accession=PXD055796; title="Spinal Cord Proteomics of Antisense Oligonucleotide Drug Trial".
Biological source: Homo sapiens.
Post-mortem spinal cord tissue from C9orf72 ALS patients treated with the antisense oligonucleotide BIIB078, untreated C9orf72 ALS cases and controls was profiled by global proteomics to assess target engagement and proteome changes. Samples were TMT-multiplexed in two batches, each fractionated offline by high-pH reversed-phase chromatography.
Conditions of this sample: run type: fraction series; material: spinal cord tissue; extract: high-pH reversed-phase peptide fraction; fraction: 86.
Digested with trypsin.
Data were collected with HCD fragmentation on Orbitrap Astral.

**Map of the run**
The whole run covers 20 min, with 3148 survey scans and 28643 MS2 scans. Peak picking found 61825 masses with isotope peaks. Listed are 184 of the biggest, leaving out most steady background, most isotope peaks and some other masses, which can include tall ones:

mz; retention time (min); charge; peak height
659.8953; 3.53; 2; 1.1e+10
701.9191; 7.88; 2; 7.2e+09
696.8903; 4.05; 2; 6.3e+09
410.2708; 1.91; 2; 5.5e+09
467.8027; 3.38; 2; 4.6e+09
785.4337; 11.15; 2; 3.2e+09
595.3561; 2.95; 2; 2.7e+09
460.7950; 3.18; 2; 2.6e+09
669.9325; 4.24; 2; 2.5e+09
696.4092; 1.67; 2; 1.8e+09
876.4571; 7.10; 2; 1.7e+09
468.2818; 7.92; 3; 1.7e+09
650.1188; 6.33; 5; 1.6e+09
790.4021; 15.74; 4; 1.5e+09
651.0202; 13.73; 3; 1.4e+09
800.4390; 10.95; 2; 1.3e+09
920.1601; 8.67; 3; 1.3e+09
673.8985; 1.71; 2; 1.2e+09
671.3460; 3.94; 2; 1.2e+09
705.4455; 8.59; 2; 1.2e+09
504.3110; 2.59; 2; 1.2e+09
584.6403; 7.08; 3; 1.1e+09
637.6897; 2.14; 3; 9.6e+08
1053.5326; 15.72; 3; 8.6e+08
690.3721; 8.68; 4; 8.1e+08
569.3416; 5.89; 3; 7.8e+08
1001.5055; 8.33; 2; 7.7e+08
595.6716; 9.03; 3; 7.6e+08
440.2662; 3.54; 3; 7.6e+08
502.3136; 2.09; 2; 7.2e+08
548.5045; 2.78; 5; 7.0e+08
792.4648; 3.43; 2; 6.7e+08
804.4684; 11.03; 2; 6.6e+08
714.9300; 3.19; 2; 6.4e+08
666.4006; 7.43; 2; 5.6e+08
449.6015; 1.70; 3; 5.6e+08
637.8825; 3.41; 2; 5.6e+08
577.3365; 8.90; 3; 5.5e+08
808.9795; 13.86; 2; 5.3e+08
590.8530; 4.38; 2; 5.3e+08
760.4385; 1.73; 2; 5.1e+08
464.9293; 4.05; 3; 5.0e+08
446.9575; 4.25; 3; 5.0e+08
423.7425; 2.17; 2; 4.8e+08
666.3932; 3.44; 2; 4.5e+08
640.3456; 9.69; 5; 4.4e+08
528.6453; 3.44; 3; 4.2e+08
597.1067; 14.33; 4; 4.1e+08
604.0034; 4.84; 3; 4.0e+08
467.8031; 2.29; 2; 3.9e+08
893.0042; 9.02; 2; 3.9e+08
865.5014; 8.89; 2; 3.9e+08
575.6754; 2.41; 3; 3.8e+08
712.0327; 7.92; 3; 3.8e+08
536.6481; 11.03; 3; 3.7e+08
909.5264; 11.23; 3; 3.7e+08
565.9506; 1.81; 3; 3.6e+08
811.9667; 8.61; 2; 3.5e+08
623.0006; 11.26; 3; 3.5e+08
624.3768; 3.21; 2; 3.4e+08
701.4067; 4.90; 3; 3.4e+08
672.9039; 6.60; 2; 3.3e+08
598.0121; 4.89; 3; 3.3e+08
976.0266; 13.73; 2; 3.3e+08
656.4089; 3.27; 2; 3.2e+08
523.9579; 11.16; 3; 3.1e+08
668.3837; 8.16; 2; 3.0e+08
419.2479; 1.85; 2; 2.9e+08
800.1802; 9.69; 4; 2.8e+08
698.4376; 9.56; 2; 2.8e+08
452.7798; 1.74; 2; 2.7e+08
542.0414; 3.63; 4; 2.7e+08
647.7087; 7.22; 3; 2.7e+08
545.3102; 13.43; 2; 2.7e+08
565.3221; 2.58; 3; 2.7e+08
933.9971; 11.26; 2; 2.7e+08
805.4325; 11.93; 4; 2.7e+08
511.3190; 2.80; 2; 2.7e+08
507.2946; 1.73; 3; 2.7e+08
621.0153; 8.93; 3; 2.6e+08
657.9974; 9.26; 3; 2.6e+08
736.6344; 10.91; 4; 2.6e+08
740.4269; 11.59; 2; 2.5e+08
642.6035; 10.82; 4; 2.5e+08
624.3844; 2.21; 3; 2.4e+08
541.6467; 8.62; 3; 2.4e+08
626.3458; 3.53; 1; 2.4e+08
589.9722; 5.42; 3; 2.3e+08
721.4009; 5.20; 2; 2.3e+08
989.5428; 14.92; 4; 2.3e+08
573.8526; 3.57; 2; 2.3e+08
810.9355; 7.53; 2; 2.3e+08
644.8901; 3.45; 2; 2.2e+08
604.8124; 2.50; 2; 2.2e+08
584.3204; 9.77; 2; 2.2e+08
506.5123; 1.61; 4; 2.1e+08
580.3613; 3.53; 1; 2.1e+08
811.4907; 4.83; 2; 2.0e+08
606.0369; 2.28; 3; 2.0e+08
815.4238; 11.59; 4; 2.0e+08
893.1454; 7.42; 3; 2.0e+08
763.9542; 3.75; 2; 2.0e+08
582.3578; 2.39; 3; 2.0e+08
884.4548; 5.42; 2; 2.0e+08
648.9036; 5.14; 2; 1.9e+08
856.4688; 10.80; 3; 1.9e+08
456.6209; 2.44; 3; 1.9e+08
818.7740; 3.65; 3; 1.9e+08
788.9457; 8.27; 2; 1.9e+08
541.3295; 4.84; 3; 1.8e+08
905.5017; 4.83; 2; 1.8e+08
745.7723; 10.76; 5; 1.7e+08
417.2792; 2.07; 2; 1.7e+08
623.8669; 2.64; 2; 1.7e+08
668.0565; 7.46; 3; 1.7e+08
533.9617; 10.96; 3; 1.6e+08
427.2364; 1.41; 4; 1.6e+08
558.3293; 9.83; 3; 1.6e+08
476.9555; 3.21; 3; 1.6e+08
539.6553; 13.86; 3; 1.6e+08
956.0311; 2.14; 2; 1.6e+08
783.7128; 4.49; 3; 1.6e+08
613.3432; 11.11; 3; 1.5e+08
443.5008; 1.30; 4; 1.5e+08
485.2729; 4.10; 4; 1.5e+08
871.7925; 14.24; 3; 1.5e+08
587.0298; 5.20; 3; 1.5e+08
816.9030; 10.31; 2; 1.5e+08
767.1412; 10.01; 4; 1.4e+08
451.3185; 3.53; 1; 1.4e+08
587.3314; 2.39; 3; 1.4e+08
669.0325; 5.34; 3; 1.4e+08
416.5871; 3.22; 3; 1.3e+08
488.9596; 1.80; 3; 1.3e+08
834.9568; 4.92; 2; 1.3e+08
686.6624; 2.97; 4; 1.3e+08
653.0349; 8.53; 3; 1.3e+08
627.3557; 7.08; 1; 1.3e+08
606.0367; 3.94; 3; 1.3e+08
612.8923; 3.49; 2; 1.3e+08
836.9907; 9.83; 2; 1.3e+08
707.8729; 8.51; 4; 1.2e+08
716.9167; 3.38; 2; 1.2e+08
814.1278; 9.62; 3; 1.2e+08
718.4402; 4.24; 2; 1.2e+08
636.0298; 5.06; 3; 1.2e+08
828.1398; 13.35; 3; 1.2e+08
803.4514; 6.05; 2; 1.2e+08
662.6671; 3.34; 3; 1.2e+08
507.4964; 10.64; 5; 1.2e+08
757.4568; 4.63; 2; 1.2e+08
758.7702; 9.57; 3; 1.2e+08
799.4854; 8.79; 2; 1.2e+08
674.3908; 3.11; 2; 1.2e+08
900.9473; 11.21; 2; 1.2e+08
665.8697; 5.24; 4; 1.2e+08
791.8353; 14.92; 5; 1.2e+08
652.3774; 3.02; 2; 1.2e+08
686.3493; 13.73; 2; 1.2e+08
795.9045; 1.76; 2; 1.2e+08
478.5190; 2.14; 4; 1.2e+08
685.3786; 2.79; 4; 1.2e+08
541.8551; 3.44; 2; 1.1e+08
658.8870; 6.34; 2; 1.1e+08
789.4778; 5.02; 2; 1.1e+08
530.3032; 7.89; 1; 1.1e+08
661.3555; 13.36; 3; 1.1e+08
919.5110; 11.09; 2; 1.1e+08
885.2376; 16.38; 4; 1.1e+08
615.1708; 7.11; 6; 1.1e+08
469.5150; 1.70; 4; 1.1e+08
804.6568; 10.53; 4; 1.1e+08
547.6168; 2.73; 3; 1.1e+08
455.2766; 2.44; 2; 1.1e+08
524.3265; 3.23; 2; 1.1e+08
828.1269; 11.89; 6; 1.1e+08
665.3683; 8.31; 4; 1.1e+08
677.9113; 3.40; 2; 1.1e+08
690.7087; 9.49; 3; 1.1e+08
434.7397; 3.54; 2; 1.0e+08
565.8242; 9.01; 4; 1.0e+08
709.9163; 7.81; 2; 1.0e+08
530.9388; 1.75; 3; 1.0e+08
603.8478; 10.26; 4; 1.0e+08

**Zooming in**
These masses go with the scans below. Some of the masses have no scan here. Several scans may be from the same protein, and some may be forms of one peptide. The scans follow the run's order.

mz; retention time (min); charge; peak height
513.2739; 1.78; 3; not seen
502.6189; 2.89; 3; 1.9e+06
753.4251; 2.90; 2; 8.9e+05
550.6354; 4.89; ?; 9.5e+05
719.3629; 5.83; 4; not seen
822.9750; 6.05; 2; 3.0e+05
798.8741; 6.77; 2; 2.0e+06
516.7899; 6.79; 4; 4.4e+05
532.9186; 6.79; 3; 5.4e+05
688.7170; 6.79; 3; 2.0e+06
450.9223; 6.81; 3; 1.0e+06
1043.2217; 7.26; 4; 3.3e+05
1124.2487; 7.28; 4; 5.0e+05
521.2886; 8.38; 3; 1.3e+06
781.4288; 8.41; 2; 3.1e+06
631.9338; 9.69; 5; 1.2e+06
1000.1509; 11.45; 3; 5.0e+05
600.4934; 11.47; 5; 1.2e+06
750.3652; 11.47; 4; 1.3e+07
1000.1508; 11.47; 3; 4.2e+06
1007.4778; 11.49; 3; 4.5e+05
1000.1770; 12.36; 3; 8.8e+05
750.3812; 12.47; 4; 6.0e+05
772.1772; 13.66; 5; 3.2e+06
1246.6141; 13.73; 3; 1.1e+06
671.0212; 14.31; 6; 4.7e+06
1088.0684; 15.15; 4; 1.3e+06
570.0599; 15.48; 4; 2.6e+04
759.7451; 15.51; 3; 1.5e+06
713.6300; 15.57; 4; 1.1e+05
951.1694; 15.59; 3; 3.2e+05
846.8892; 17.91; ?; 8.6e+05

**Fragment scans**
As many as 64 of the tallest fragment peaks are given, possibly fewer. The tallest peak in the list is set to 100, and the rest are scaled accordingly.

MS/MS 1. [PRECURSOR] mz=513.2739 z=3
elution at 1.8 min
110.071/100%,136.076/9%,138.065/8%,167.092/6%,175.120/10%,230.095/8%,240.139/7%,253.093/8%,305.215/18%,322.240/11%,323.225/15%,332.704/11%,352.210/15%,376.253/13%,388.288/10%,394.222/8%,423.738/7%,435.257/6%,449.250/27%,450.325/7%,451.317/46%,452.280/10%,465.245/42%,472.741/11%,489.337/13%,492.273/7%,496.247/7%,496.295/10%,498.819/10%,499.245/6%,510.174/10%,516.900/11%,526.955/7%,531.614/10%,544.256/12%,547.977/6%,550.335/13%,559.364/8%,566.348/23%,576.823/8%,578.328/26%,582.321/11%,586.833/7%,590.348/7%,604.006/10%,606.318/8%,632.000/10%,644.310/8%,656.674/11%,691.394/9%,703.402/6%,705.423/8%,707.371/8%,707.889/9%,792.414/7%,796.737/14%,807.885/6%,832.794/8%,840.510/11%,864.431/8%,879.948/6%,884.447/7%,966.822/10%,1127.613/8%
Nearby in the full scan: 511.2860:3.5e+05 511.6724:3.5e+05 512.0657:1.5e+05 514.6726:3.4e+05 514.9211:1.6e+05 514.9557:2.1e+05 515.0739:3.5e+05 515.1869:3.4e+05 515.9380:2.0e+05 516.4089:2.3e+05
Labelled peaks:
* 110.071 = imm. H
* 305.215 = whole tag
* 352.210 = y3²⁺
* 451.317 = y1
* 465.245 = b1
* 510.174 = internal-PC[+57.0215]HD
* 544.256 = b6²⁺
* 550.335 = a2
* 566.348 = y2
* 578.328 = b2
* 703.402 = y3
Ranking: {"[+304.2071]-C[+57.0215]LPC[+57.0215]HDK[+304.2071]": "95%"}
Source protein: LIM and senescent cell antigen-like-containing domain protein 1 (LIMS1, P48059) (or a close relative)

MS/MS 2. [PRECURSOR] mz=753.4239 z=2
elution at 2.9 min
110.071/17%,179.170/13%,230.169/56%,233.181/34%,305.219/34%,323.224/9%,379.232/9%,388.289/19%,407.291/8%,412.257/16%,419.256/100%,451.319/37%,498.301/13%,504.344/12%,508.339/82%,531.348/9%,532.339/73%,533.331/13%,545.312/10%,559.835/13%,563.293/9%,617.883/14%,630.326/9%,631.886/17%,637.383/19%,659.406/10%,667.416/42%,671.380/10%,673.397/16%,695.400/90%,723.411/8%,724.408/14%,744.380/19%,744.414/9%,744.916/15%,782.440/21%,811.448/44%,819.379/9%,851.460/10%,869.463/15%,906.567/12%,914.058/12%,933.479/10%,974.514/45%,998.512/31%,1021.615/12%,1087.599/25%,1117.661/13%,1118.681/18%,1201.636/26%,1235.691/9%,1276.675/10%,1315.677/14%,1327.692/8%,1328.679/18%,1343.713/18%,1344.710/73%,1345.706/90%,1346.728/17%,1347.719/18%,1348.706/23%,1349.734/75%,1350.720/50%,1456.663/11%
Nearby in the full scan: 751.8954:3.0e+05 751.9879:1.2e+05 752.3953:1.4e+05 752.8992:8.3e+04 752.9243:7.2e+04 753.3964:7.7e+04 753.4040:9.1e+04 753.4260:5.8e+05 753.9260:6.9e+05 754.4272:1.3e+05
Labelled peaks:
* 419.256 = b1
* 451.319 = y1
* 504.344 = a2
* 508.339 = y2
* 532.339 = b2
* 637.383 = y3
* 667.416 = a3
* 695.400 = b3
* 724.408 = y4
* 744.414 = p-H2O²⁺
* 744.916 = p-NH3²⁺
* 782.440 = b4
* 811.448 = y5
* 851.460 = b5-H2O
* 869.463 = b5
* 974.514 = y6
* 998.512 = b6
* 1087.599 = y7
Ranking: {"[+304.2071]-NLYSSEGK[+304.2071]": "99%"}
Source protein: ATP-dependent 6-phosphofructokinase, liver type (PFKL, P17858)

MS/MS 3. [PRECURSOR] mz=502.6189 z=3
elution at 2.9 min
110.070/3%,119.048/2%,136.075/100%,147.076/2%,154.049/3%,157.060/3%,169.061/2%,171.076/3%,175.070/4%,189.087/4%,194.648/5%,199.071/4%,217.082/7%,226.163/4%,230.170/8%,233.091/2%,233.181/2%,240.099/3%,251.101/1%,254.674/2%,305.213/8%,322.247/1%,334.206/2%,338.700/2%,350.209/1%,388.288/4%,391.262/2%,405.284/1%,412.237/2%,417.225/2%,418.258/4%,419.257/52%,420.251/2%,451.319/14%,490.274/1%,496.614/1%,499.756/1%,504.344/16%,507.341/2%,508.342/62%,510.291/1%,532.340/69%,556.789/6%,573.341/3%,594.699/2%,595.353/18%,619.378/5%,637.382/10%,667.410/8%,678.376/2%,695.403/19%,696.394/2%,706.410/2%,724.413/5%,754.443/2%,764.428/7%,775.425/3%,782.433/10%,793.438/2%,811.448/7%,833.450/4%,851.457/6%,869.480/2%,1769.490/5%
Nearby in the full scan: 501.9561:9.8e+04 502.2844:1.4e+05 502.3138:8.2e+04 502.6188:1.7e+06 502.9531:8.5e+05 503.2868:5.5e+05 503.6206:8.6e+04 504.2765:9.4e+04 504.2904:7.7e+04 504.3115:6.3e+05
Same neutral mass as scan 2, at another charge and at about the same time. The peaks in common include that scan's b2, b3, b4, y1, y2, y3, y4 and y5.
Labelled peaks:
* 136.075 = imm. Y
* 147.076 = internal-SS-CO
* 157.060 = internal-SS-H2O
* 175.070 = internal-SS
* 189.087 = internal-SE-CO
* 199.071 = internal-SE-H2O
* 217.082 = internal-SE
* 226.163 = y1²⁺
* 233.091 = internal-YS-H2O
* 251.101 = internal-YS
* 254.674 = y2²⁺
* 305.213 = whole tag
* 391.262 = a1
* 419.257 = b1
* 451.319 = y1
* 496.614 = p-H2O³⁺
* 504.344 = a2
* 508.342 = y2
* 532.340 = b2
* 619.378 = y3-H2O
* 637.382 = y3
* 667.410 = a3
* 678.376 = b3-NH3
* 695.403 = b3
* 706.410 = y4-H2O
* 724.413 = y4
* 754.443 = a4
* 764.428 = b4-H2O
* 782.433 = b4
* 793.438 = y5-H2O
* 811.448 = y5
* 851.457 = b5-H2O
Ranking: {"[+304.2071]-NLYSSEGK[+304.2071]": "99%"}
Source protein: ATP-dependent 6-phosphofructokinase, liver type (PFKL, P17858)

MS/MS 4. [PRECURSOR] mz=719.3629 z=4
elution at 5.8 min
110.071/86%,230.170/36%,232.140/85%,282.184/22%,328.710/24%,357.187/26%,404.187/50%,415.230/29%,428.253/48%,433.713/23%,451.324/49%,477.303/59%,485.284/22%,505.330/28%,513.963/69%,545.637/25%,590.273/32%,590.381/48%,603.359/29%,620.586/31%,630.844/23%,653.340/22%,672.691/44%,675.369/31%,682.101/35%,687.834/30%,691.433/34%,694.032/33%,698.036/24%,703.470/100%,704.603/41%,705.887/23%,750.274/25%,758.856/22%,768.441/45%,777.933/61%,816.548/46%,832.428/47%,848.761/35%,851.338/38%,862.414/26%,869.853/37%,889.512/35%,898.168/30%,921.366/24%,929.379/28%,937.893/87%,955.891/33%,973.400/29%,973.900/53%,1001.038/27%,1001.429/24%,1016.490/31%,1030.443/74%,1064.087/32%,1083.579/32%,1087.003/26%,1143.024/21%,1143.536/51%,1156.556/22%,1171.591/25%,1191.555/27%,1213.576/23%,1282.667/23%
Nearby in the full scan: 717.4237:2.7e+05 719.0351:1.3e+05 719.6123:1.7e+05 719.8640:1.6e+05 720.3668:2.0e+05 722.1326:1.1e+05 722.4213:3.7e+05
Labelled peaks:
* 110.071 = imm. H
* 232.140 = y2
* 404.187 = y4
* 477.303 = b2
* 590.381 = b3
* 675.369 = b16³⁺
* 703.470 = b4
* 750.274 = y7
* 768.441 = b12-NH3²⁺
* 816.548 = b5
* 851.338 = y8
* 929.379 = y17-NH3²⁺
* 937.893 = y17²⁺
* 973.400 = y18²⁺
* 973.900 = y18²⁺ 13C
* 1143.024 = y21²⁺
* 1171.591 = b19²⁺
Ranking: {"[+304.2071]-TAILLLAHGSRDEVNETC[+57.0215]GEGDGR": "90%"}
Source protein: Arf-GAP with GTPase, ANK repeat and PH domain-containing protein 1 (AGAP1, Q9UPQ3)

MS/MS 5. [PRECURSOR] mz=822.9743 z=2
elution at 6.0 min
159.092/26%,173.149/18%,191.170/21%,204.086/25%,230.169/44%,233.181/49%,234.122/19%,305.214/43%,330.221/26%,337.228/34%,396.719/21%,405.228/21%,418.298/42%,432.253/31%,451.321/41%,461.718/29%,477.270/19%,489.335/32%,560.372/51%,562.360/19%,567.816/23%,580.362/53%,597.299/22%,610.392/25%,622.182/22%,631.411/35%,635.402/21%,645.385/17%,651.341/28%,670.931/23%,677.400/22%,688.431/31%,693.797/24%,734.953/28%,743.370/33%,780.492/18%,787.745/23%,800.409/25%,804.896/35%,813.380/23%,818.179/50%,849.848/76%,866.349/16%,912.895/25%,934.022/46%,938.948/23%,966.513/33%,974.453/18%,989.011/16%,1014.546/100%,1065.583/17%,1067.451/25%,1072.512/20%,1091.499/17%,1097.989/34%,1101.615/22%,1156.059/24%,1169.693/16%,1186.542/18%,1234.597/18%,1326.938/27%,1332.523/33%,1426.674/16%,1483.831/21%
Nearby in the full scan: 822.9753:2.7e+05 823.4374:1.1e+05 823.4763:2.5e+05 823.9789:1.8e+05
Labelled peaks:
* 305.214 = whole tag
* 418.298 = b1
* 451.321 = y1
* 489.335 = b2
* 560.372 = b3
* 562.360 = y2-H2O
* 580.362 = y2
* 631.411 = b4
* 688.431 = b5
* 966.513 = b7
* 1014.546 = y6
* 1065.583 = b8
Ranking: {"[+304.2071]-LAAAGYDVEK[+304.2071]": "99%"}
Source protein: Histone H1.4 (H1-4, P10412) (or a close relative)

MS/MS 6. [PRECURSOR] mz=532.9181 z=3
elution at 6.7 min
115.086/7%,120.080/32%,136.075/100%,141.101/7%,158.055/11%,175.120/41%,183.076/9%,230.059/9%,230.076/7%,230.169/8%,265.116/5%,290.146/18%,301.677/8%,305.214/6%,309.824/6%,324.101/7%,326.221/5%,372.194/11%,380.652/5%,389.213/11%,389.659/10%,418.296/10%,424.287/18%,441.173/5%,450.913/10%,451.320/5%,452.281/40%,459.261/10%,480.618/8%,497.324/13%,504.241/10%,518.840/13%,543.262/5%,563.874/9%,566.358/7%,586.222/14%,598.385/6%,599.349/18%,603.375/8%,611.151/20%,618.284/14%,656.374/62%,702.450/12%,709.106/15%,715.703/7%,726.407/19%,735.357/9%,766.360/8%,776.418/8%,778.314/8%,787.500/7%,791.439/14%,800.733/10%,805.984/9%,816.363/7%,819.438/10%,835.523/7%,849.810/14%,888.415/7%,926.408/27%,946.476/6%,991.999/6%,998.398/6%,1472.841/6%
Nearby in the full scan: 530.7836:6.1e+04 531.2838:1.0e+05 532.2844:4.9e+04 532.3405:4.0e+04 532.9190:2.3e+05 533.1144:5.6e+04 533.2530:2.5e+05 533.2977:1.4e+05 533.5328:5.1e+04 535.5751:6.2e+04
Labelled peaks:
* 120.080 = imm. F
* 136.075 = imm. Y
* 175.120 = y1
* 230.076 = internal-ND
* 290.146 = y2
* 305.214 = whole tag
* 324.101 = internal-YC[+57.0215]
* 380.652 = y6-H2O²⁺
* 389.213 = y3
* 389.659 = y6²⁺
* 424.287 = a1
* 452.281 = b1
* 504.241 = y4
* 599.349 = b2
* 618.284 = y5
* 656.374 = b3
* 778.314 = y6
* 791.439 = a4
* 819.438 = b4
* 998.398 = y8
Ranking: {"[+304.2071]-FFGYC[+57.0215]NDVDR": "99%"}
Source protein: COX assembly mitochondrial protein 2 homolog (CMC2, Q9NRP2)

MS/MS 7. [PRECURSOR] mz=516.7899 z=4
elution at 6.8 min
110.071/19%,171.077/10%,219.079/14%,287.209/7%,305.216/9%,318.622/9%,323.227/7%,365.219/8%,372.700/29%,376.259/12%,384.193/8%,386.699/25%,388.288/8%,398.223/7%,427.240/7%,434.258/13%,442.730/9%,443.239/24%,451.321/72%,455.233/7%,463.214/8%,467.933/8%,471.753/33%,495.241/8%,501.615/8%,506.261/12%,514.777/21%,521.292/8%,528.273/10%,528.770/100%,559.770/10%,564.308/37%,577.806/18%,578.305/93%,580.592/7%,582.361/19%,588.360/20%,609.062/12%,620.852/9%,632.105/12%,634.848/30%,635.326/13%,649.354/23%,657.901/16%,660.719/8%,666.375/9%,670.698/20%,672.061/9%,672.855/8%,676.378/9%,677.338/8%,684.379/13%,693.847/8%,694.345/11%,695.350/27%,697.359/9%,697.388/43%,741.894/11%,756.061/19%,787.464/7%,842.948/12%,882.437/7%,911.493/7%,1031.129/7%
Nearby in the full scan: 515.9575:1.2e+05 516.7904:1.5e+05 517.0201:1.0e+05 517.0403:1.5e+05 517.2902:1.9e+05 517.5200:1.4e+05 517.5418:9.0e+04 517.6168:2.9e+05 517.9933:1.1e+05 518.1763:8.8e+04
Labelled peaks:
* 110.071 = imm. H
* 305.216 = whole tag
* 386.699 = b4²⁺
* 434.258 = b1
* 443.239 = b5²⁺
* 451.321 = y1
* 471.753 = b6²⁺
* 528.770 = b7²⁺
* 578.305 = b8²⁺
* 582.361 = y2
* 634.848 = b9²⁺
* 635.326 = b3
* 684.379 = b10²⁺
* 697.388 = y3
* 741.894 = b11²⁺
Ranking: {"[+304.2071]-ENSHLGNVLVDMK[+304.2071]": "99%"}
Source protein: Multivesicular body subunit 12B (MVB12B, Q9H7P6)

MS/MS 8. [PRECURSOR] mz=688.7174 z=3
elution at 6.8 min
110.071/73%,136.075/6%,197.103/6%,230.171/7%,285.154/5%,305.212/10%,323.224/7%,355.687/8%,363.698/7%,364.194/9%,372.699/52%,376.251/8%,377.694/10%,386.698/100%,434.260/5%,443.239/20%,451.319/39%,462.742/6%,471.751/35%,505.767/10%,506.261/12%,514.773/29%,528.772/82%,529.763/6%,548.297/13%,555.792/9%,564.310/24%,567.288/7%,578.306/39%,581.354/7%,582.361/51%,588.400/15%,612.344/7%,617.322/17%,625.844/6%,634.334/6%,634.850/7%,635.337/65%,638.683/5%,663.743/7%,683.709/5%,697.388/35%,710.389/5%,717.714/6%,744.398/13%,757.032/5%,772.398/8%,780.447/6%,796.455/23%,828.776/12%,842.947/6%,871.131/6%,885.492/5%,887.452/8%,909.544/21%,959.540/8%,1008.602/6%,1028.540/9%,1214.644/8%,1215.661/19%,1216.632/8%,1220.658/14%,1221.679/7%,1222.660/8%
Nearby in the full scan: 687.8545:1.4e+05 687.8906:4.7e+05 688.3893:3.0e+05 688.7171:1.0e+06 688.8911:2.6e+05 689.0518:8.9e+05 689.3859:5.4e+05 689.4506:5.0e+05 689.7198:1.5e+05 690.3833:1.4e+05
The same neutral mass as scan 7, at another charge and at about the same time. The peaks in common include that scan's b5²⁺, b6²⁺, b7²⁺, b8²⁺, b9²⁺, y1, y2 and y3.
Labelled peaks:
* 110.071 = imm. H
* 285.154 = internal-LGN
* 305.212 = whole tag
* 377.694 = b4-H2O²⁺
* 386.698 = b4²⁺
* 434.260 = b1
* 443.239 = b5²⁺
* 451.319 = y1
* 462.742 = b6-H2O²⁺
* 471.751 = b6²⁺
* 528.772 = b7²⁺
* 548.297 = b2
* 578.306 = b8²⁺
* 582.361 = y2
* 617.322 = b3-H2O
* 625.844 = b9-H2O²⁺
* 634.850 = b9²⁺
* 635.337 = b3
* 697.388 = y3
* 744.398 = a4
* 772.398 = b4
* 796.455 = y4
* 885.492 = b5
* 909.544 = y5
* 1008.602 = y6
Ranking: {"[+304.2071]-ENSHLGNVLVDMK[+304.2071]": "99%"}
Source protein: Multivesicular body subunit 12B (MVB12B, Q9H7P6)

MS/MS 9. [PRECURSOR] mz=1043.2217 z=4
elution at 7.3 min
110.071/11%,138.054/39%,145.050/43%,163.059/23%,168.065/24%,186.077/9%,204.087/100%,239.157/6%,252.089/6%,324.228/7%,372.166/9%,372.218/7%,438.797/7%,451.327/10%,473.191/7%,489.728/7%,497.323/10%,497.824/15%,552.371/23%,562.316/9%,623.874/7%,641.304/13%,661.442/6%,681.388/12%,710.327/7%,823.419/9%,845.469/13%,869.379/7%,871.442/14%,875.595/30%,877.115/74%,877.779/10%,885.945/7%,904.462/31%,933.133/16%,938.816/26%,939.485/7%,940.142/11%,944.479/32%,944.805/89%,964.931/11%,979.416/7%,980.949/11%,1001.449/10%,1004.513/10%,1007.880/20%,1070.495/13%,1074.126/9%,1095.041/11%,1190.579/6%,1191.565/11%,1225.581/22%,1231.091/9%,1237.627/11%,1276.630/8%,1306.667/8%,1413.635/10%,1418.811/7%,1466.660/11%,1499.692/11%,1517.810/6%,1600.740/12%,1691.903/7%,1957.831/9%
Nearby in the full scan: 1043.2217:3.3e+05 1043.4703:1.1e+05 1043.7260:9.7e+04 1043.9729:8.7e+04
Labelled peaks: none made
Ranking: no confident match

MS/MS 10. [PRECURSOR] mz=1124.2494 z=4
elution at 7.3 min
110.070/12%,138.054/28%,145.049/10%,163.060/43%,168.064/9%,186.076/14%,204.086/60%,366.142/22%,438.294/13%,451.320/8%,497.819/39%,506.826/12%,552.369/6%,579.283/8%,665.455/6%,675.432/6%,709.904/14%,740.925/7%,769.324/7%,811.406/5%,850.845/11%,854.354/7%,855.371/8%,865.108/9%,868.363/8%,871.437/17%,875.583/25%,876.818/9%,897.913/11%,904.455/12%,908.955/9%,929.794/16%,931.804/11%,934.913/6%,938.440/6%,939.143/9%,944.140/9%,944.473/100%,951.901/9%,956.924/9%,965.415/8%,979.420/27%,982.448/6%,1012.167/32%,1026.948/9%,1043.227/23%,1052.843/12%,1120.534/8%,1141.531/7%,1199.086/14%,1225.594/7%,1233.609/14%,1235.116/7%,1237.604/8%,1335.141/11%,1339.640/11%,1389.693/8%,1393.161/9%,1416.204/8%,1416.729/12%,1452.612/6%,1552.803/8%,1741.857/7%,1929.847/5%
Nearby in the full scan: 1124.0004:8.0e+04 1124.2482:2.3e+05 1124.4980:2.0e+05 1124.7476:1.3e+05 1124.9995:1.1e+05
Labelled peaks:
* 110.070 = imm. H
* 138.054 = oxonium HexNAc fragment
* 168.064 = oxonium HexNAc-2H2O
* 186.076 = oxonium HexNAc-H2O
* 204.086 = oxonium HexNAc
* 366.142 = oxonium HexHexNAc
* 438.294 = y5²⁺
* 451.320 = y1
* 497.819 = y6-H2O²⁺
* 506.826 = y6²⁺
* 552.369 = y2
* 579.283 = b2
* 665.455 = y3
* 709.904 = y10²⁺
* 868.363 = b13-H2O²⁺
* 875.583 = y5
* 944.473 = Y1³⁺
* 982.448 = b15²⁺
* 1012.167 = Y2³⁺
* 1416.204 = Y1²⁺
* 1452.612 = b11-NH3
Ranking: {"[+304.2071]-C[+57.0215]NMIN[+1864.6342]GTDGDSFHPLITK[+304.2071] isolated at M+1": "90%"}
Source protein: Lysosome membrane protein 2 (SCARB2, Q14108)

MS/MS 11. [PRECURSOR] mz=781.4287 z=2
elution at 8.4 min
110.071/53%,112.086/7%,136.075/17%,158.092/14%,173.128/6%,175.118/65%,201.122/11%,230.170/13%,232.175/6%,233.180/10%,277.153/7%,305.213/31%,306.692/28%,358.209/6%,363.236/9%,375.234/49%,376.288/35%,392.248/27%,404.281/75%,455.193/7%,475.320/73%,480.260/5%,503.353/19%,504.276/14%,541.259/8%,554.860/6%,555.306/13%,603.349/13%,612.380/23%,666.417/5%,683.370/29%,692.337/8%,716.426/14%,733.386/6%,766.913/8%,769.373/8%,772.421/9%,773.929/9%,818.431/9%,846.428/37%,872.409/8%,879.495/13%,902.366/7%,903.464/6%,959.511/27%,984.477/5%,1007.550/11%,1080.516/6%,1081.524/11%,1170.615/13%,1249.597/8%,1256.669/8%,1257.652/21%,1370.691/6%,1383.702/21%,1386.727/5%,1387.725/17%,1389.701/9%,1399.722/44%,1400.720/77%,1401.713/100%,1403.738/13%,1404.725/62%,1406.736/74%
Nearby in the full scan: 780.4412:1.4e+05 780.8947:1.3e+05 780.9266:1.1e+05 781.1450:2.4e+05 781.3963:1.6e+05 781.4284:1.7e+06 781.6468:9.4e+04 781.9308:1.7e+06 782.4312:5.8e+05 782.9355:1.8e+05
Labelled peaks:
* 112.086 = imm. R-NH3
* 136.075 = imm. Y
* 158.092 = y1-NH3
* 175.118 = y1
* 305.213 = whole tag
* 358.209 = y3-NH3
* 375.234 = y3
* 392.248 = b1
* 455.193 = internal-YQY
* 504.276 = y4
* 555.306 = b2
* 603.349 = y5
* 683.370 = b3
* 716.426 = y6
* 772.421 = p-H2O²⁺
* 818.431 = a4
* 846.428 = b4
* 879.495 = y7
* 959.511 = b5
* 1007.550 = y8
* 1170.615 = y9
* 1387.725 = b9
Ranking: {"[+304.2071]-SYQYLVESIR": "99%"}
Source protein: 2-methoxy-6-polyprenyl-1,4-benzoquinol methylase, mitochondrial (COQ5, Q5HYK3)

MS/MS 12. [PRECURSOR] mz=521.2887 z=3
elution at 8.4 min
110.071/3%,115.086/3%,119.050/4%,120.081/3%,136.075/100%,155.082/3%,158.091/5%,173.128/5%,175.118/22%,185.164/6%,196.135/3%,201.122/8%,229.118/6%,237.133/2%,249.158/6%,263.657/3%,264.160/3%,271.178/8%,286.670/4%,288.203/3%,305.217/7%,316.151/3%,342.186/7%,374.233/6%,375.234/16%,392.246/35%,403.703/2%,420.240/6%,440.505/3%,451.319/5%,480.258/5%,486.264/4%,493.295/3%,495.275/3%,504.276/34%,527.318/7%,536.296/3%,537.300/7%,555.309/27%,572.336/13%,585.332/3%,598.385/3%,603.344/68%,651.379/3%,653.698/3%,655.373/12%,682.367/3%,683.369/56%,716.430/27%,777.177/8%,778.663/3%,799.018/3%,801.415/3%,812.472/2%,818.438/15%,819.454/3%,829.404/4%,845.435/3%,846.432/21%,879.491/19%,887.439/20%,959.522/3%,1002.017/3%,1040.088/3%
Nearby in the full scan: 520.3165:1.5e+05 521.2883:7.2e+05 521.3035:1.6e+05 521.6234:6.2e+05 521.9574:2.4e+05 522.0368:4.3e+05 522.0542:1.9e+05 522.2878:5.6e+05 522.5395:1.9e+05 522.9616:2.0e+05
The same neutral mass as scan 11, at another charge and at about the same time. Recurring here: that scan's b4, b5, y1, y3, y4, y5, y6 and y7.
Labelled peaks:
* 136.075 = imm. Y
* 158.091 = y1-NH3
* 173.128 = internal-SI-CO
* 175.118 = y1
* 201.122 = internal-SI
* 229.118 = internal-VE
* 271.178 = y2-NH3
* 288.203 = y2
* 305.217 = whole tag
* 316.151 = internal-VES
* 375.234 = y3
* 392.246 = b1
* 486.264 = y4-H2O
* 495.275 = y8-H2O²⁺
* 504.276 = y4
* 527.318 = a2
* 537.300 = b2-H2O
* 555.309 = b2
* 585.332 = y5-H2O
* 603.344 = y5
* 655.373 = a3
* 683.369 = b3
* 716.430 = y6
* 818.438 = a4
* 829.404 = b4-NH3
* 846.432 = b4
* 879.491 = y7
* 959.522 = b5
Ranking: {"[+304.2071]-SYQYLVESIR": "99%"}
Source protein: 2-methoxy-6-polyprenyl-1,4-benzoquinol methylase, mitochondrial (COQ5, Q5HYK3)

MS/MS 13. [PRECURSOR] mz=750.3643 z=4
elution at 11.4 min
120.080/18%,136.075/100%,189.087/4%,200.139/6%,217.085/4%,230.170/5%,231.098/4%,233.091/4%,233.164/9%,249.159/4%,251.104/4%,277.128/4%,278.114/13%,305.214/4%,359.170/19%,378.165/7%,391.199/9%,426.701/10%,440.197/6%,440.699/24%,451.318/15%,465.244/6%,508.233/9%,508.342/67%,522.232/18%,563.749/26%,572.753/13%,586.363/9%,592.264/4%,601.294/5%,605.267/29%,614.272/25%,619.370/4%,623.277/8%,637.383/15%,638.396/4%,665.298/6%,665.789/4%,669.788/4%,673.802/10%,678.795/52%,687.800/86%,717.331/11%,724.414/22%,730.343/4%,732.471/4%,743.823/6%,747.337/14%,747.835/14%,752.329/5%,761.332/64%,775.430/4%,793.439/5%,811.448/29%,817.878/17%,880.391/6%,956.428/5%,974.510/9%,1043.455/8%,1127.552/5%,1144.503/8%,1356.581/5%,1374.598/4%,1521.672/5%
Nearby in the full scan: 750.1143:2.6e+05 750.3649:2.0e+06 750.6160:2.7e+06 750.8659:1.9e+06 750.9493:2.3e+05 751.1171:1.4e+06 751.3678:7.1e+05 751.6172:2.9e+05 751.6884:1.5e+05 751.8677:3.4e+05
Relative to scan 3, this peptide measures about 1492.59 Da heavier. The peaks in common include that scan's y1, y2, y3, y4 and y5.
Labelled peaks:
* 120.080 = imm. F
* 136.075 = imm. Y
* 231.098 = internal-TE
* 233.091 = internal-YS-H2O
* 251.104 = internal-YS
* 278.114 = internal-YN
* 305.214 = whole tag
* 359.170 = b3²⁺
* 378.165 = internal-TEF
* 391.199 = internal-LYN
* 440.699 = b4²⁺
* 451.318 = y1
* 465.244 = b1
* 508.342 = y2
* 522.232 = b5²⁺
* 563.749 = b6-H2O²⁺
* 572.753 = b6²⁺
* 614.272 = b7-H2O²⁺
* 619.370 = y3-H2O
* 623.277 = b7²⁺
* 637.383 = y3
* 678.795 = b8-H2O²⁺
* 687.800 = b8²⁺
* 717.331 = b3
* 724.414 = y4
* 752.329 = b9-H2O²⁺
* 761.332 = b9²⁺
* 793.439 = y5-H2O
* 811.448 = y5
* 817.878 = b10²⁺
* 880.391 = b4
* 956.428 = b12²⁺
* 974.510 = y6
* 1043.455 = b5
* 1144.503 = b6
* 1356.581 = b8-H2O
* 1374.598 = b8
* 1521.672 = b9
Ranking: {"[+304.2071]-C[+57.0215]HDYYTTEFLYNLYSSEGK[+304.2071]": "99%"}
Source protein: ATP-dependent 6-phosphofructokinase, liver type (PFKL, P17858)

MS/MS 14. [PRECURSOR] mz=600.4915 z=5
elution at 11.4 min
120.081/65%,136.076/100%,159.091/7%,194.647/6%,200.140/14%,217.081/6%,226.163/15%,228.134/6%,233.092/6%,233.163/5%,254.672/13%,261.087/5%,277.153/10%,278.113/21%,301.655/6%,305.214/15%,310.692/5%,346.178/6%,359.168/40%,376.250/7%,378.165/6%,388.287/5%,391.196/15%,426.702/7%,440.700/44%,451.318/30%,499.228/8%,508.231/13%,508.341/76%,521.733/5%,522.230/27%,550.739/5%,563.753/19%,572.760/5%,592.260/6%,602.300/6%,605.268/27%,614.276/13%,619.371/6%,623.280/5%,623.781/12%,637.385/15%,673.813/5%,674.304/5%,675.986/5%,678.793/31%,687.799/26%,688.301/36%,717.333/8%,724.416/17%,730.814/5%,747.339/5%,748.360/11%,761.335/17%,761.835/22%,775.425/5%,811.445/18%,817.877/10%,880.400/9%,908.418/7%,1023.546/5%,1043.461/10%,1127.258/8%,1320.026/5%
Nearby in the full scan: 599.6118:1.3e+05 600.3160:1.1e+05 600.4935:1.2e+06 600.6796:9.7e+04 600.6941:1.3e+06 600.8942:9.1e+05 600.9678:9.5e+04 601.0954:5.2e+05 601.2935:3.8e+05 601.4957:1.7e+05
The same neutral mass as scan 13, in a different charge state and at about the same time. Shared peaks include scan 13's b8²⁺, b9²⁺, b10²⁺, y1, y2, y3, y4 and y5.
Labelled peaks:
* 120.081 = imm. F
* 136.076 = imm. Y
* 200.140 = internal-NL-CO
* 217.081 = internal-SE
* 226.163 = y1²⁺
* 228.134 = internal-NL
* 254.672 = y2²⁺
* 277.153 = internal-LY
* 278.113 = internal-YN
* 301.655 = b2²⁺
* 305.214 = whole tag
* 359.168 = b3²⁺
* 378.165 = internal-TEF
* 391.196 = internal-LYN
* 440.700 = b4²⁺
* 451.318 = y1
* 508.341 = y2
* 522.230 = b5²⁺
* 563.753 = b6-H2O²⁺
* 572.760 = b6²⁺
* 602.300 = b2
* 614.276 = b7-H2O²⁺
* 619.371 = y3-H2O
* 623.280 = b7²⁺
* 637.385 = y3
* 678.793 = b8-H2O²⁺
* 687.799 = b8²⁺
* 688.301 = b8²⁺ 13C
* 717.333 = b3
* 724.416 = y4
* 761.335 = b9²⁺
* 761.835 = b9²⁺ 13C
* 811.445 = y5
* 817.877 = b10²⁺
* 880.400 = b4
* 1043.461 = b5
Ranking: {"[+304.2071]-C[+57.0215]HDYYTTEFLYNLYSSEGK[+304.2071]": "99%"}
Source protein: ATP-dependent 6-phosphofructokinase, liver type (PFKL, P17858)

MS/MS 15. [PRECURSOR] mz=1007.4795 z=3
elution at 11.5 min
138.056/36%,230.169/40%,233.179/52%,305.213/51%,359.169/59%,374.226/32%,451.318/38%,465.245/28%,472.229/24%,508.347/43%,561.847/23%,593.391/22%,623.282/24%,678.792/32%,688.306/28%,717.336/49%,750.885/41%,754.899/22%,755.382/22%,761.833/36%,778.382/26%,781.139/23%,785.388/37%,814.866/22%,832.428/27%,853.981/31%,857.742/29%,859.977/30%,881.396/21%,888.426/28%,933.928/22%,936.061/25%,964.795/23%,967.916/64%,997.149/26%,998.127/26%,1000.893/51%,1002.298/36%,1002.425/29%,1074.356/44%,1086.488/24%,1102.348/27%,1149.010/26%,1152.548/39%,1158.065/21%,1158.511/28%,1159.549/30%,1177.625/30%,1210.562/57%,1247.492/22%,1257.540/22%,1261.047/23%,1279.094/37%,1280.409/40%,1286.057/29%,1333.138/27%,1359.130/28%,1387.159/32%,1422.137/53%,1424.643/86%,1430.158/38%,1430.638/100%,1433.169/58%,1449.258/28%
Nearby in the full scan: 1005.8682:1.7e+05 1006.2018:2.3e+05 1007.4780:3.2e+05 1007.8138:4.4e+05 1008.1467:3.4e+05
Labelled peaks: none made
Ranking: no reliable match

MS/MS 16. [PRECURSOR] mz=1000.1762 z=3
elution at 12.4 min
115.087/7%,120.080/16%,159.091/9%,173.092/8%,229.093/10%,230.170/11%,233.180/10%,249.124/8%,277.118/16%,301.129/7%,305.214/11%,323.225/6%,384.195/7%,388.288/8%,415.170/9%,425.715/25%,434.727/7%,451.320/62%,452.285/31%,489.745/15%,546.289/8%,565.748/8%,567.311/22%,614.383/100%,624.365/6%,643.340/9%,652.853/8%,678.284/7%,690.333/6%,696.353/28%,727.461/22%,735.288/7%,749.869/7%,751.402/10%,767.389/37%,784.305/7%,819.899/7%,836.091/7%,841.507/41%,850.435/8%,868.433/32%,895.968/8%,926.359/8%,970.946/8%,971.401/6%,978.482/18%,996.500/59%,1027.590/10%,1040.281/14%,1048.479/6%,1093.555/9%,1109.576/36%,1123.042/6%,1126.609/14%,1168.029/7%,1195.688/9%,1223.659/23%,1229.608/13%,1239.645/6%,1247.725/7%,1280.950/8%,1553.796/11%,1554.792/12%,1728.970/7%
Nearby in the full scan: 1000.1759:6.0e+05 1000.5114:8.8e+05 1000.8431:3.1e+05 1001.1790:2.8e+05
Labelled peaks:
* 120.080 = imm. F
* 159.091 = imm. W
* 173.092 = internal-AT
* 249.124 = internal-FE-CO
* 277.118 = internal-FE
* 301.129 = internal-NW
* 305.214 = whole tag
* 415.170 = internal-NWN
* 451.320 = y1
* 452.285 = b1
* 567.311 = b2
* 614.383 = y2
* 652.853 = b9-H2O²⁺
* 696.353 = b3
* 727.461 = y3
* 767.389 = b4
* 841.507 = y4
* 850.435 = b5-H2O
* 868.433 = b5
* 978.482 = b6-H2O
* 996.500 = b6
* 1027.590 = y5
* 1109.576 = b7
* 1239.645 = y7-NH3
Ranking: {"[+304.2071]-FDEATQLRGGSFEN[+0.9840]NWNIYK[+304.2071]": "45%", "[+304.2071]-FDEATQLRGGSFENN[+0.9840]WNIYK[+304.2071]": "40%"}
Source protein: ATP-dependent 6-phosphofructokinase, liver type (PFKL, P17858)

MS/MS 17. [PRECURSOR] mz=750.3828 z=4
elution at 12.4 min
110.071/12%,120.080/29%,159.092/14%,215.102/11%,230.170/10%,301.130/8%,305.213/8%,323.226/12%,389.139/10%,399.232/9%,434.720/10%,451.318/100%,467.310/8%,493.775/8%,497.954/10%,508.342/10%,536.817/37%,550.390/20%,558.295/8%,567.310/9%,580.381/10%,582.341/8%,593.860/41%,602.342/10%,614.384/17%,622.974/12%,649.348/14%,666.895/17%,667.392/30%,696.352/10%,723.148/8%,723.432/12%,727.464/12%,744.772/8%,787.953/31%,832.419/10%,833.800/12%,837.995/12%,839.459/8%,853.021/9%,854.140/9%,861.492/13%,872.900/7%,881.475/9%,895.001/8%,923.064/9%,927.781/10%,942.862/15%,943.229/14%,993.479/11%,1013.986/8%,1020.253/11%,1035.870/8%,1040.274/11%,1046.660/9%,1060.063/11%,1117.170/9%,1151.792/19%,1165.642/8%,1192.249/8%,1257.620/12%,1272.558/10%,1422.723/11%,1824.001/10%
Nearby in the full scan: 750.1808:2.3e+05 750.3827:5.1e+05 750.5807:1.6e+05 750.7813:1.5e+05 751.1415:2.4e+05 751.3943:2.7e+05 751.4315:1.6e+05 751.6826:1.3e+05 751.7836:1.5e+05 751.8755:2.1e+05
Labelled peaks:
* 120.080 = imm. F
* 159.092 = imm. W
* 305.213 = whole tag
* 451.318 = y1
* 567.310 = b2
* 614.384 = y2
* 696.352 = b3
* 727.464 = y3
Ranking: {"[+304.2071]-FDEATQLRGGSFENNWN[+0.9840]IYK[+304.2071]": "25%", "[+304.2071]-FDEATQLRGGSFEN[+0.9840]NWNIYK[+304.2071]": "20%", "[+304.2071]-FDEATQLRGGSFENN[+0.9840]WNIYK[+304.2071]": "15%"}
Source protein: ATP-dependent 6-phosphofructokinase, liver type (PFKL, P17858), if the peptide is right

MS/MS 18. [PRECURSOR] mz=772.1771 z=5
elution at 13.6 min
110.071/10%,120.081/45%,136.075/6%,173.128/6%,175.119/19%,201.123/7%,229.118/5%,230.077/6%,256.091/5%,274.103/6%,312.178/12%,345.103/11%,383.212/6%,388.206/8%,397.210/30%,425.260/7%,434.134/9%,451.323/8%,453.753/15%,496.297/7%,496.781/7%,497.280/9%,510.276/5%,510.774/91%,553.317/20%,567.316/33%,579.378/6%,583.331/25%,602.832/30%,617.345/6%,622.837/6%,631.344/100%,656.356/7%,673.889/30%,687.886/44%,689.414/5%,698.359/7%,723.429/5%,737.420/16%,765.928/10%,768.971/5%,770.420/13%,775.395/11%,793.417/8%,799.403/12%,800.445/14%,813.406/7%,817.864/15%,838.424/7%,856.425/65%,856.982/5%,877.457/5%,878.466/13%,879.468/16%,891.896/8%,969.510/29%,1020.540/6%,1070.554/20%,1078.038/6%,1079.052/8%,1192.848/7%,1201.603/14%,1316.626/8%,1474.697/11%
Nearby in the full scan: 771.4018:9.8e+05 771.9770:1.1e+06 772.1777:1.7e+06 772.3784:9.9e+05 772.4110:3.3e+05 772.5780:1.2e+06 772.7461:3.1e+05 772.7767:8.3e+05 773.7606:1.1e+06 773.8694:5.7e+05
Labelled peaks:
* 110.071 = imm. H
* 120.081 = imm. F
* 136.075 = imm. Y
* 173.128 = internal-SI-CO
* 175.119 = y1
* 201.123 = internal-SI
* 229.118 = internal-ID
* 230.077 = internal-DN
* 256.091 = internal-GTD-H2O
* 274.103 = internal-GTD
* 312.178 = y2
* 345.103 = internal-DND
* 388.206 = b4-H2O²⁺
* 397.210 = b4²⁺
* 425.260 = y3
* 434.134 = internal-C[+57.0215]GTD
* 453.753 = b5²⁺
* 496.297 = y4
* 510.774 = b6²⁺
* 567.316 = b7²⁺
* 583.331 = y5
* 602.832 = b8²⁺
* 622.837 = b9-NH3²⁺
* 631.344 = b9²⁺
* 656.356 = b3
* 687.886 = b10²⁺
* 698.359 = y6
* 737.420 = b11²⁺
* 765.928 = b12²⁺
* 775.395 = b4-H2O
* 793.417 = b4
* 799.403 = y7
* 800.445 = b13-H2O²⁺
* 817.864 = y15²⁺
* 838.424 = y8-H2O
* 856.425 = y8
* 856.982 = b14-H2O²⁺
* 969.510 = y9
* 1020.540 = b6
* 1070.554 = y10
* 1201.603 = y11
* 1316.626 = y12
* 1474.697 = y14
Ranking: {"[+304.2071]-TYSHLNIAGLVGSIDNDFC[+57.0215]GTDMTIGTDSALHR isolated at M+1": "98%"}
Source protein: ATP-dependent 6-phosphofructokinase, liver type (PFKL, P17858)

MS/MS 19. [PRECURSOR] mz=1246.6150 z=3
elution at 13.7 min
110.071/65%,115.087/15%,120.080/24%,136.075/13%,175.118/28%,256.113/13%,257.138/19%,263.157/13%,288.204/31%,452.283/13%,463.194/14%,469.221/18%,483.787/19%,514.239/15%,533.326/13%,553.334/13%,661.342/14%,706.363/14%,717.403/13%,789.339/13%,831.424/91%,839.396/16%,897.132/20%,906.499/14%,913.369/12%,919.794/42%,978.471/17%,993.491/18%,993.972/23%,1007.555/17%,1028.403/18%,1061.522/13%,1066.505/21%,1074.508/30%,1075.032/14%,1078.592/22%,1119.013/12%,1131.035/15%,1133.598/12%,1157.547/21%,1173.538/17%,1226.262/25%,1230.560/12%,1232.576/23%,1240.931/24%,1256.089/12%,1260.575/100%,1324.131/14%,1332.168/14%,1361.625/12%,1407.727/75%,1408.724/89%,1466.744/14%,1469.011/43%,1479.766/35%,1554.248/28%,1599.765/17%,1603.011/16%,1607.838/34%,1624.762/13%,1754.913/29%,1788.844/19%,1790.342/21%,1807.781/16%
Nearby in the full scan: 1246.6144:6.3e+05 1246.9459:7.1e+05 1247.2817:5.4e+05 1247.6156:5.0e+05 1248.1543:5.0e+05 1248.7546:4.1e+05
Labelled peaks:
* 110.071 = imm. H
* 120.080 = imm. F
* 136.075 = imm. Y
* 175.118 = y1
* 288.204 = y2
* 452.283 = b1
* 514.239 = internal-QTFH
* 553.334 = b2
* 831.424 = b4
* 906.499 = y7
* 1007.555 = y8
* 1061.522 = y18-NH3²⁺
* 1074.508 = b6
* 1078.592 = y9
* 1232.576 = a8
* 1256.089 = b19-NH3²⁺
* 1260.575 = b8
* 1332.168 = y23²⁺
* 1407.727 = y12
* 1408.724 = y12 13C
Ranking: {"[+304.2071]-FTYDQDGEPIQTFHFQAPTMATYQVVELR isolated at M+1": "90%"}
Source protein: SUN domain-containing protein 2 (SUN2, Q9UH99)

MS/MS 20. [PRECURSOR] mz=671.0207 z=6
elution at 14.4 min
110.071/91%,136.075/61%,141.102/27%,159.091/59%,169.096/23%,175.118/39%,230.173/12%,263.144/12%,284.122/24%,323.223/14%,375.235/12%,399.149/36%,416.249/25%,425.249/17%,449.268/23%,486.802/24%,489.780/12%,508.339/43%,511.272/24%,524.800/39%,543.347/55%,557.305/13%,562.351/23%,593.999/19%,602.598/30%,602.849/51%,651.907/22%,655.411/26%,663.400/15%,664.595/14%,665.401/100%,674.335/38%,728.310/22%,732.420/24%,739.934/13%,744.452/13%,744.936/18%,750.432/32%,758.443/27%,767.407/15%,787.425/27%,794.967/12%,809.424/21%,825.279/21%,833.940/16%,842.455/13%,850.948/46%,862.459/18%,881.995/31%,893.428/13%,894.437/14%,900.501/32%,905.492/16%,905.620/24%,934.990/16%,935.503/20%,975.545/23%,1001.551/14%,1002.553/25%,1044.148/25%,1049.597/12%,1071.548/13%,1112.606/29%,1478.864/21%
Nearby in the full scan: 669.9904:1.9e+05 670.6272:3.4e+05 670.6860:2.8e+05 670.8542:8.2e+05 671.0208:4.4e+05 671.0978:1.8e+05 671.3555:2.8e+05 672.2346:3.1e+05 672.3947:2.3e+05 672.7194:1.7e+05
Labelled peaks:
* 110.071 = imm. H
* 136.075 = imm. Y
* 175.118 = y1
* 284.122 = internal-PAD
* 375.235 = y3
* 399.149 = internal-PADD
* 449.268 = b2
* 562.351 = b3
* 663.400 = b4
* 732.420 = b5-H2O
* 750.432 = b5
* 850.948 = y16²⁺
* 862.459 = y8
* 934.990 = y18²⁺
* 975.545 = y9
* 1112.606 = y10
Ranking: {"[+304.2071]-GSITSVQAIYVPADDLTDPAPATTFAHLDATTVLSR isolated at M+2": "90%"}
Source protein: ATP synthase F(1) complex subunit beta, mitochondrial (ATP5F1B, P06576)

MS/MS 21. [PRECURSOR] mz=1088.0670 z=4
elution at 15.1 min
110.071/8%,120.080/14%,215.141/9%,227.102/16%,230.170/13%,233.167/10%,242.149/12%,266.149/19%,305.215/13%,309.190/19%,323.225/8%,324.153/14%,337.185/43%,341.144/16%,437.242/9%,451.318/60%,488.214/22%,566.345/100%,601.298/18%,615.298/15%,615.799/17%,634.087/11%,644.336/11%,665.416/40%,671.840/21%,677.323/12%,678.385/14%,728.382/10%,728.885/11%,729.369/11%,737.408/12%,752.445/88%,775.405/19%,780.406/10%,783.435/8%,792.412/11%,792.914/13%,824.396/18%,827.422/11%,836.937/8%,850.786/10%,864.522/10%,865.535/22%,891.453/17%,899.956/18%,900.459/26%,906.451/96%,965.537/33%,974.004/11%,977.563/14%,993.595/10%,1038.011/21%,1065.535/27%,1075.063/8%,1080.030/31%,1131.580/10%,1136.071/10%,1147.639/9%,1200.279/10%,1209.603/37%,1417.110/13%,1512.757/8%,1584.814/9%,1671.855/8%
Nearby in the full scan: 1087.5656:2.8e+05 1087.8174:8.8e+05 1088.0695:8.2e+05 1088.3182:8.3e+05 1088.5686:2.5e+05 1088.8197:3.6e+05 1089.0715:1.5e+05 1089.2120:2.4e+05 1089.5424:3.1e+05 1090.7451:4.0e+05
Labelled peaks:
* 110.071 = imm. H
* 120.080 = imm. F
* 215.141 = internal-TL
* 227.102 = internal-PE
* 242.149 = internal-LQ
* 266.149 = internal-PPA
* 305.215 = whole tag
* 324.153 = internal-PPE
* 337.185 = internal-PPAA
* 341.144 = internal-PEN
* 451.318 = y1
* 488.214 = internal-PENF
* 566.345 = y2
* 601.298 = internal-PENFI
* 615.298 = b8²⁺
* 615.799 = b8²⁺ 13C
* 665.416 = y3
* 671.840 = b9²⁺
* 678.385 = internal-PPELLQ
* 728.382 = b10²⁺
* 728.885 = b10²⁺ 13C
* 752.445 = y4
* 775.405 = b4
* 792.412 = b11²⁺
* 792.914 = b11²⁺ 13C
* 827.422 = b12-NH3²⁺
* 865.535 = y5
* 899.956 = b13²⁺
* 900.459 = b13²⁺ 13C
* 906.451 = b5
* 965.537 = y15²⁺
* 993.595 = y6
* 1038.011 = b15²⁺
* 1080.030 = b16-NH3²⁺
* 1136.071 = b17-H2O²⁺
* 1209.603 = b18²⁺
Ranking: {"[+304.2071]-EGHFMPPELLQSQFETLEPPAAPENFIQISVDK[+304.2071] isolated at M+2": "90%"}
Source protein: Probable gluconokinase (IDNK, Q5T6J7)

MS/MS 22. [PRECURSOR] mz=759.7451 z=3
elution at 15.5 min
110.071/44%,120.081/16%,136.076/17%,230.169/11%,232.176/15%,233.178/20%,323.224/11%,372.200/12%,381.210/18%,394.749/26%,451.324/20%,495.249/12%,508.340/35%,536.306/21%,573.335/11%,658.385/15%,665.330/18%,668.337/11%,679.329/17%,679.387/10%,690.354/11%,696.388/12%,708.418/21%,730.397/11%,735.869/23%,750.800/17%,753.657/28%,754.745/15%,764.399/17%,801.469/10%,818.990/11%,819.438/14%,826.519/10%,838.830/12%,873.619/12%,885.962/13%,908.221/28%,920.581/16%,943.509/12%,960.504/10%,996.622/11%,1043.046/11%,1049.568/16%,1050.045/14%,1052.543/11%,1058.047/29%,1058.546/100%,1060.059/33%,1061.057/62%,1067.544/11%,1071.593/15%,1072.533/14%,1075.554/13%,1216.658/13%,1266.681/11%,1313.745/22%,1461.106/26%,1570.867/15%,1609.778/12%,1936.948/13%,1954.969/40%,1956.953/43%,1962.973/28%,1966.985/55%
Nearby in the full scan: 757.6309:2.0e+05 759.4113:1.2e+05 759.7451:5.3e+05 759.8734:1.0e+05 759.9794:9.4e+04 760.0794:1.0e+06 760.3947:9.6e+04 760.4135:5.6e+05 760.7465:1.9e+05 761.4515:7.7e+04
Labelled peaks:
* 451.324 = y1
* 508.340 = y2
* 536.306 = y7²⁺
* 679.387 = a3
* 708.418 = y4
* 764.399 = b4
* 920.581 = y6
* 943.509 = y14²⁺
* 1071.593 = y7
* 1313.745 = y9
* 1570.867 = y12
Ranking: {"[+304.2071]-SEWGSLLEELVAEGK[+304.2071] with a sodium ion in place of a proton (+21.982 Da); the site is not settled": "90%"}
Source protein: ATP-dependent 6-phosphofructokinase, liver type (PFKL, P17858)

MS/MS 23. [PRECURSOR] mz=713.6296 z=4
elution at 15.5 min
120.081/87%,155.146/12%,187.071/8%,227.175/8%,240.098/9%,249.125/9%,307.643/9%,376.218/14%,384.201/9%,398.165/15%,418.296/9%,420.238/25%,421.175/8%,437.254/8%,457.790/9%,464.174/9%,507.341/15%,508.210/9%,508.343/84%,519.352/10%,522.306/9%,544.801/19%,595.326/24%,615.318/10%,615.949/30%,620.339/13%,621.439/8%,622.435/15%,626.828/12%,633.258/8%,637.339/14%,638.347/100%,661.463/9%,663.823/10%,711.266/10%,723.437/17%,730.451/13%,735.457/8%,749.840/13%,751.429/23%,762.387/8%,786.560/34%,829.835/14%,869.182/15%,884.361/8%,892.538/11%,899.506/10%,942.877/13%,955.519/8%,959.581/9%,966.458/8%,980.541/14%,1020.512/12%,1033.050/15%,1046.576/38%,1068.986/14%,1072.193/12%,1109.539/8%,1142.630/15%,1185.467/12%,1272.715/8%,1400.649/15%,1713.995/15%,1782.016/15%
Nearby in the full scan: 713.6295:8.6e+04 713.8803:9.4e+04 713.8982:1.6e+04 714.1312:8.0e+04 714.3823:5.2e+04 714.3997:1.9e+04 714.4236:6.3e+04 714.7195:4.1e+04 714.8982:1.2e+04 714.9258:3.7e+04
Labelled peaks:
* 120.081 = imm. F
* 420.238 = b1
* 508.343 = y2
* 620.339 = b3-H2O
* 638.347 = b3
* 723.437 = a4
* 751.429 = b4
* 955.519 = b6
Ranking: {"[+304.2071]-DFAIFGFDEDLQQEGTLLGK[+304.2071]": "90%"}
Source protein: SUN domain-containing protein 2 (SUN2, Q9UH99)

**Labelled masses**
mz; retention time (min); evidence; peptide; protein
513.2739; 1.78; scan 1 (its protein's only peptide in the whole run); [+304.2071]-C[+57.0215]LPC[+57.0215]HDK[+304.2071]; LIMS1 (or a close relative) (rests on one peptide)
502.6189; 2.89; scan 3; [+304.2071]-NLYSSEGK[+304.2071]; PFKL
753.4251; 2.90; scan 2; [+304.2071]-NLYSSEGK[+304.2071]; PFKL
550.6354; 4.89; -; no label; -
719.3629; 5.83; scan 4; [+304.2071]-TAILLLAHGSRDEVNETC[+57.0215]GEGDGR; AGAP1
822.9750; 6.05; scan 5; [+304.2071]-LAAAGYDVEK[+304.2071]; H1-4 (or a close relative)
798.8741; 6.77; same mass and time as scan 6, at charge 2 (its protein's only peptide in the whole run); [+304.2071]-FFGYC[+57.0215]NDVDR; CMC2 (rests on one peptide)
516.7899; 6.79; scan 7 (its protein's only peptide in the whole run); [+304.2071]-ENSHLGNVLVDMK[+304.2071]; MVB12B (rests on one peptide)
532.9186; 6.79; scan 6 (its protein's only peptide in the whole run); [+304.2071]-FFGYC[+57.0215]NDVDR; CMC2 (rests on one peptide)
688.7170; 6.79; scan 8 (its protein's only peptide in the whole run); [+304.2071]-ENSHLGNVLVDMK[+304.2071]; MVB12B (rests on one peptide)
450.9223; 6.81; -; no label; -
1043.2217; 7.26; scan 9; no label; -
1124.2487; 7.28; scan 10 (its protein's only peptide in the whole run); [+304.2071]-C[+57.0215]NMIN[+1864.6342]GTDGDSFHPLITK[+304.2071] isolated at M+1; SCARB2 (rests on one peptide)
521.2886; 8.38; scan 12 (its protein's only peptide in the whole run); [+304.2071]-SYQYLVESIR; COQ5 (rests on one peptide)
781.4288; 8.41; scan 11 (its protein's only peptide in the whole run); [+304.2071]-SYQYLVESIR; COQ5 (rests on one peptide)
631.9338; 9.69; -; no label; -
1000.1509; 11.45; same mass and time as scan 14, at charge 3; [+304.2071]-C[+57.0215]HDYYTTEFLYNLYSSEGK[+304.2071]; PFKL
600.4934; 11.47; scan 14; [+304.2071]-C[+57.0215]HDYYTTEFLYNLYSSEGK[+304.2071]; PFKL
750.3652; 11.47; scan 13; [+304.2071]-C[+57.0215]HDYYTTEFLYNLYSSEGK[+304.2071]; PFKL
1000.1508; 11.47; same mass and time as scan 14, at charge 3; [+304.2071]-C[+57.0215]HDYYTTEFLYNLYSSEGK[+304.2071]; PFKL
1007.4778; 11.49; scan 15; no label; -
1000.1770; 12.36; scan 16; [+304.2071]-FDEATQLRGGSFEN[+0.9840]NWNIYK[+304.2071] (uncertain); PFKL
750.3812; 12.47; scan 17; [+304.2071]-FDEATQLRGGSFENNWN[+0.9840]IYK[+304.2071] (only a guess); PFKL, if the peptide is right
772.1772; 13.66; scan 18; [+304.2071]-TYSHLNIAGLVGSIDNDFC[+57.0215]GTDMTIGTDSALHR isolated at M+1; PFKL
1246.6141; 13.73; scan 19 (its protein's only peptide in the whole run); [+304.2071]-FTYDQDGEPIQTFHFQAPTMATYQVVELR isolated at M+1; SUN2 (rests on one peptide)
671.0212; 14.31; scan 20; [+304.2071]-GSITSVQAIYVPADDLTDPAPATTFAHLDATTVLSR isolated at M+2; ATP5F1B
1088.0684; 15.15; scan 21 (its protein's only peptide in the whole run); [+304.2071]-EGHFMPPELLQSQFETLEPPAAPENFIQISVDK[+304.2071] isolated at M+2; IDNK (rests on one peptide)
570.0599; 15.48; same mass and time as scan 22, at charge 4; [+304.2071]-SEWGSLLEELVAEGK[+304.2071] plus a sodium ion in place of a proton (+21.982 Da), site not determined; PFKL
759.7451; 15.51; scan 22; [+304.2071]-SEWGSLLEELVAEGK[+304.2071] with a sodium ion in place of a proton (+21.982 Da); the site is not settled; PFKL
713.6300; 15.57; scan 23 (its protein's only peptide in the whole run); [+304.2071]-DFAIFGFDEDLQQEGTLLGK[+304.2071]; SUN2 (rests on one peptide)
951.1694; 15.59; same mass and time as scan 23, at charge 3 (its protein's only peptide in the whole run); [+304.2071]-DFAIFGFDEDLQQEGTLLGK[+304.2071]; SUN2 (rests on one peptide)
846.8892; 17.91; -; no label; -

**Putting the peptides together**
- Scans 2, 3, 13, 14, 16, 18 and 22: 5 peptides of ATP-dependent 6-phosphofructokinase, liver type (PFKL, P17858). These scans cover residues 130-144, 152-184, 367-386 and 630-648 of its 780 residues. Scan 17 may belong here too.
- Scans 19 and 23: 2 peptides of SUN domain-containing protein 2 (SUN2, Q9UH99). These scans cover residues 645-693 of its 717 residues.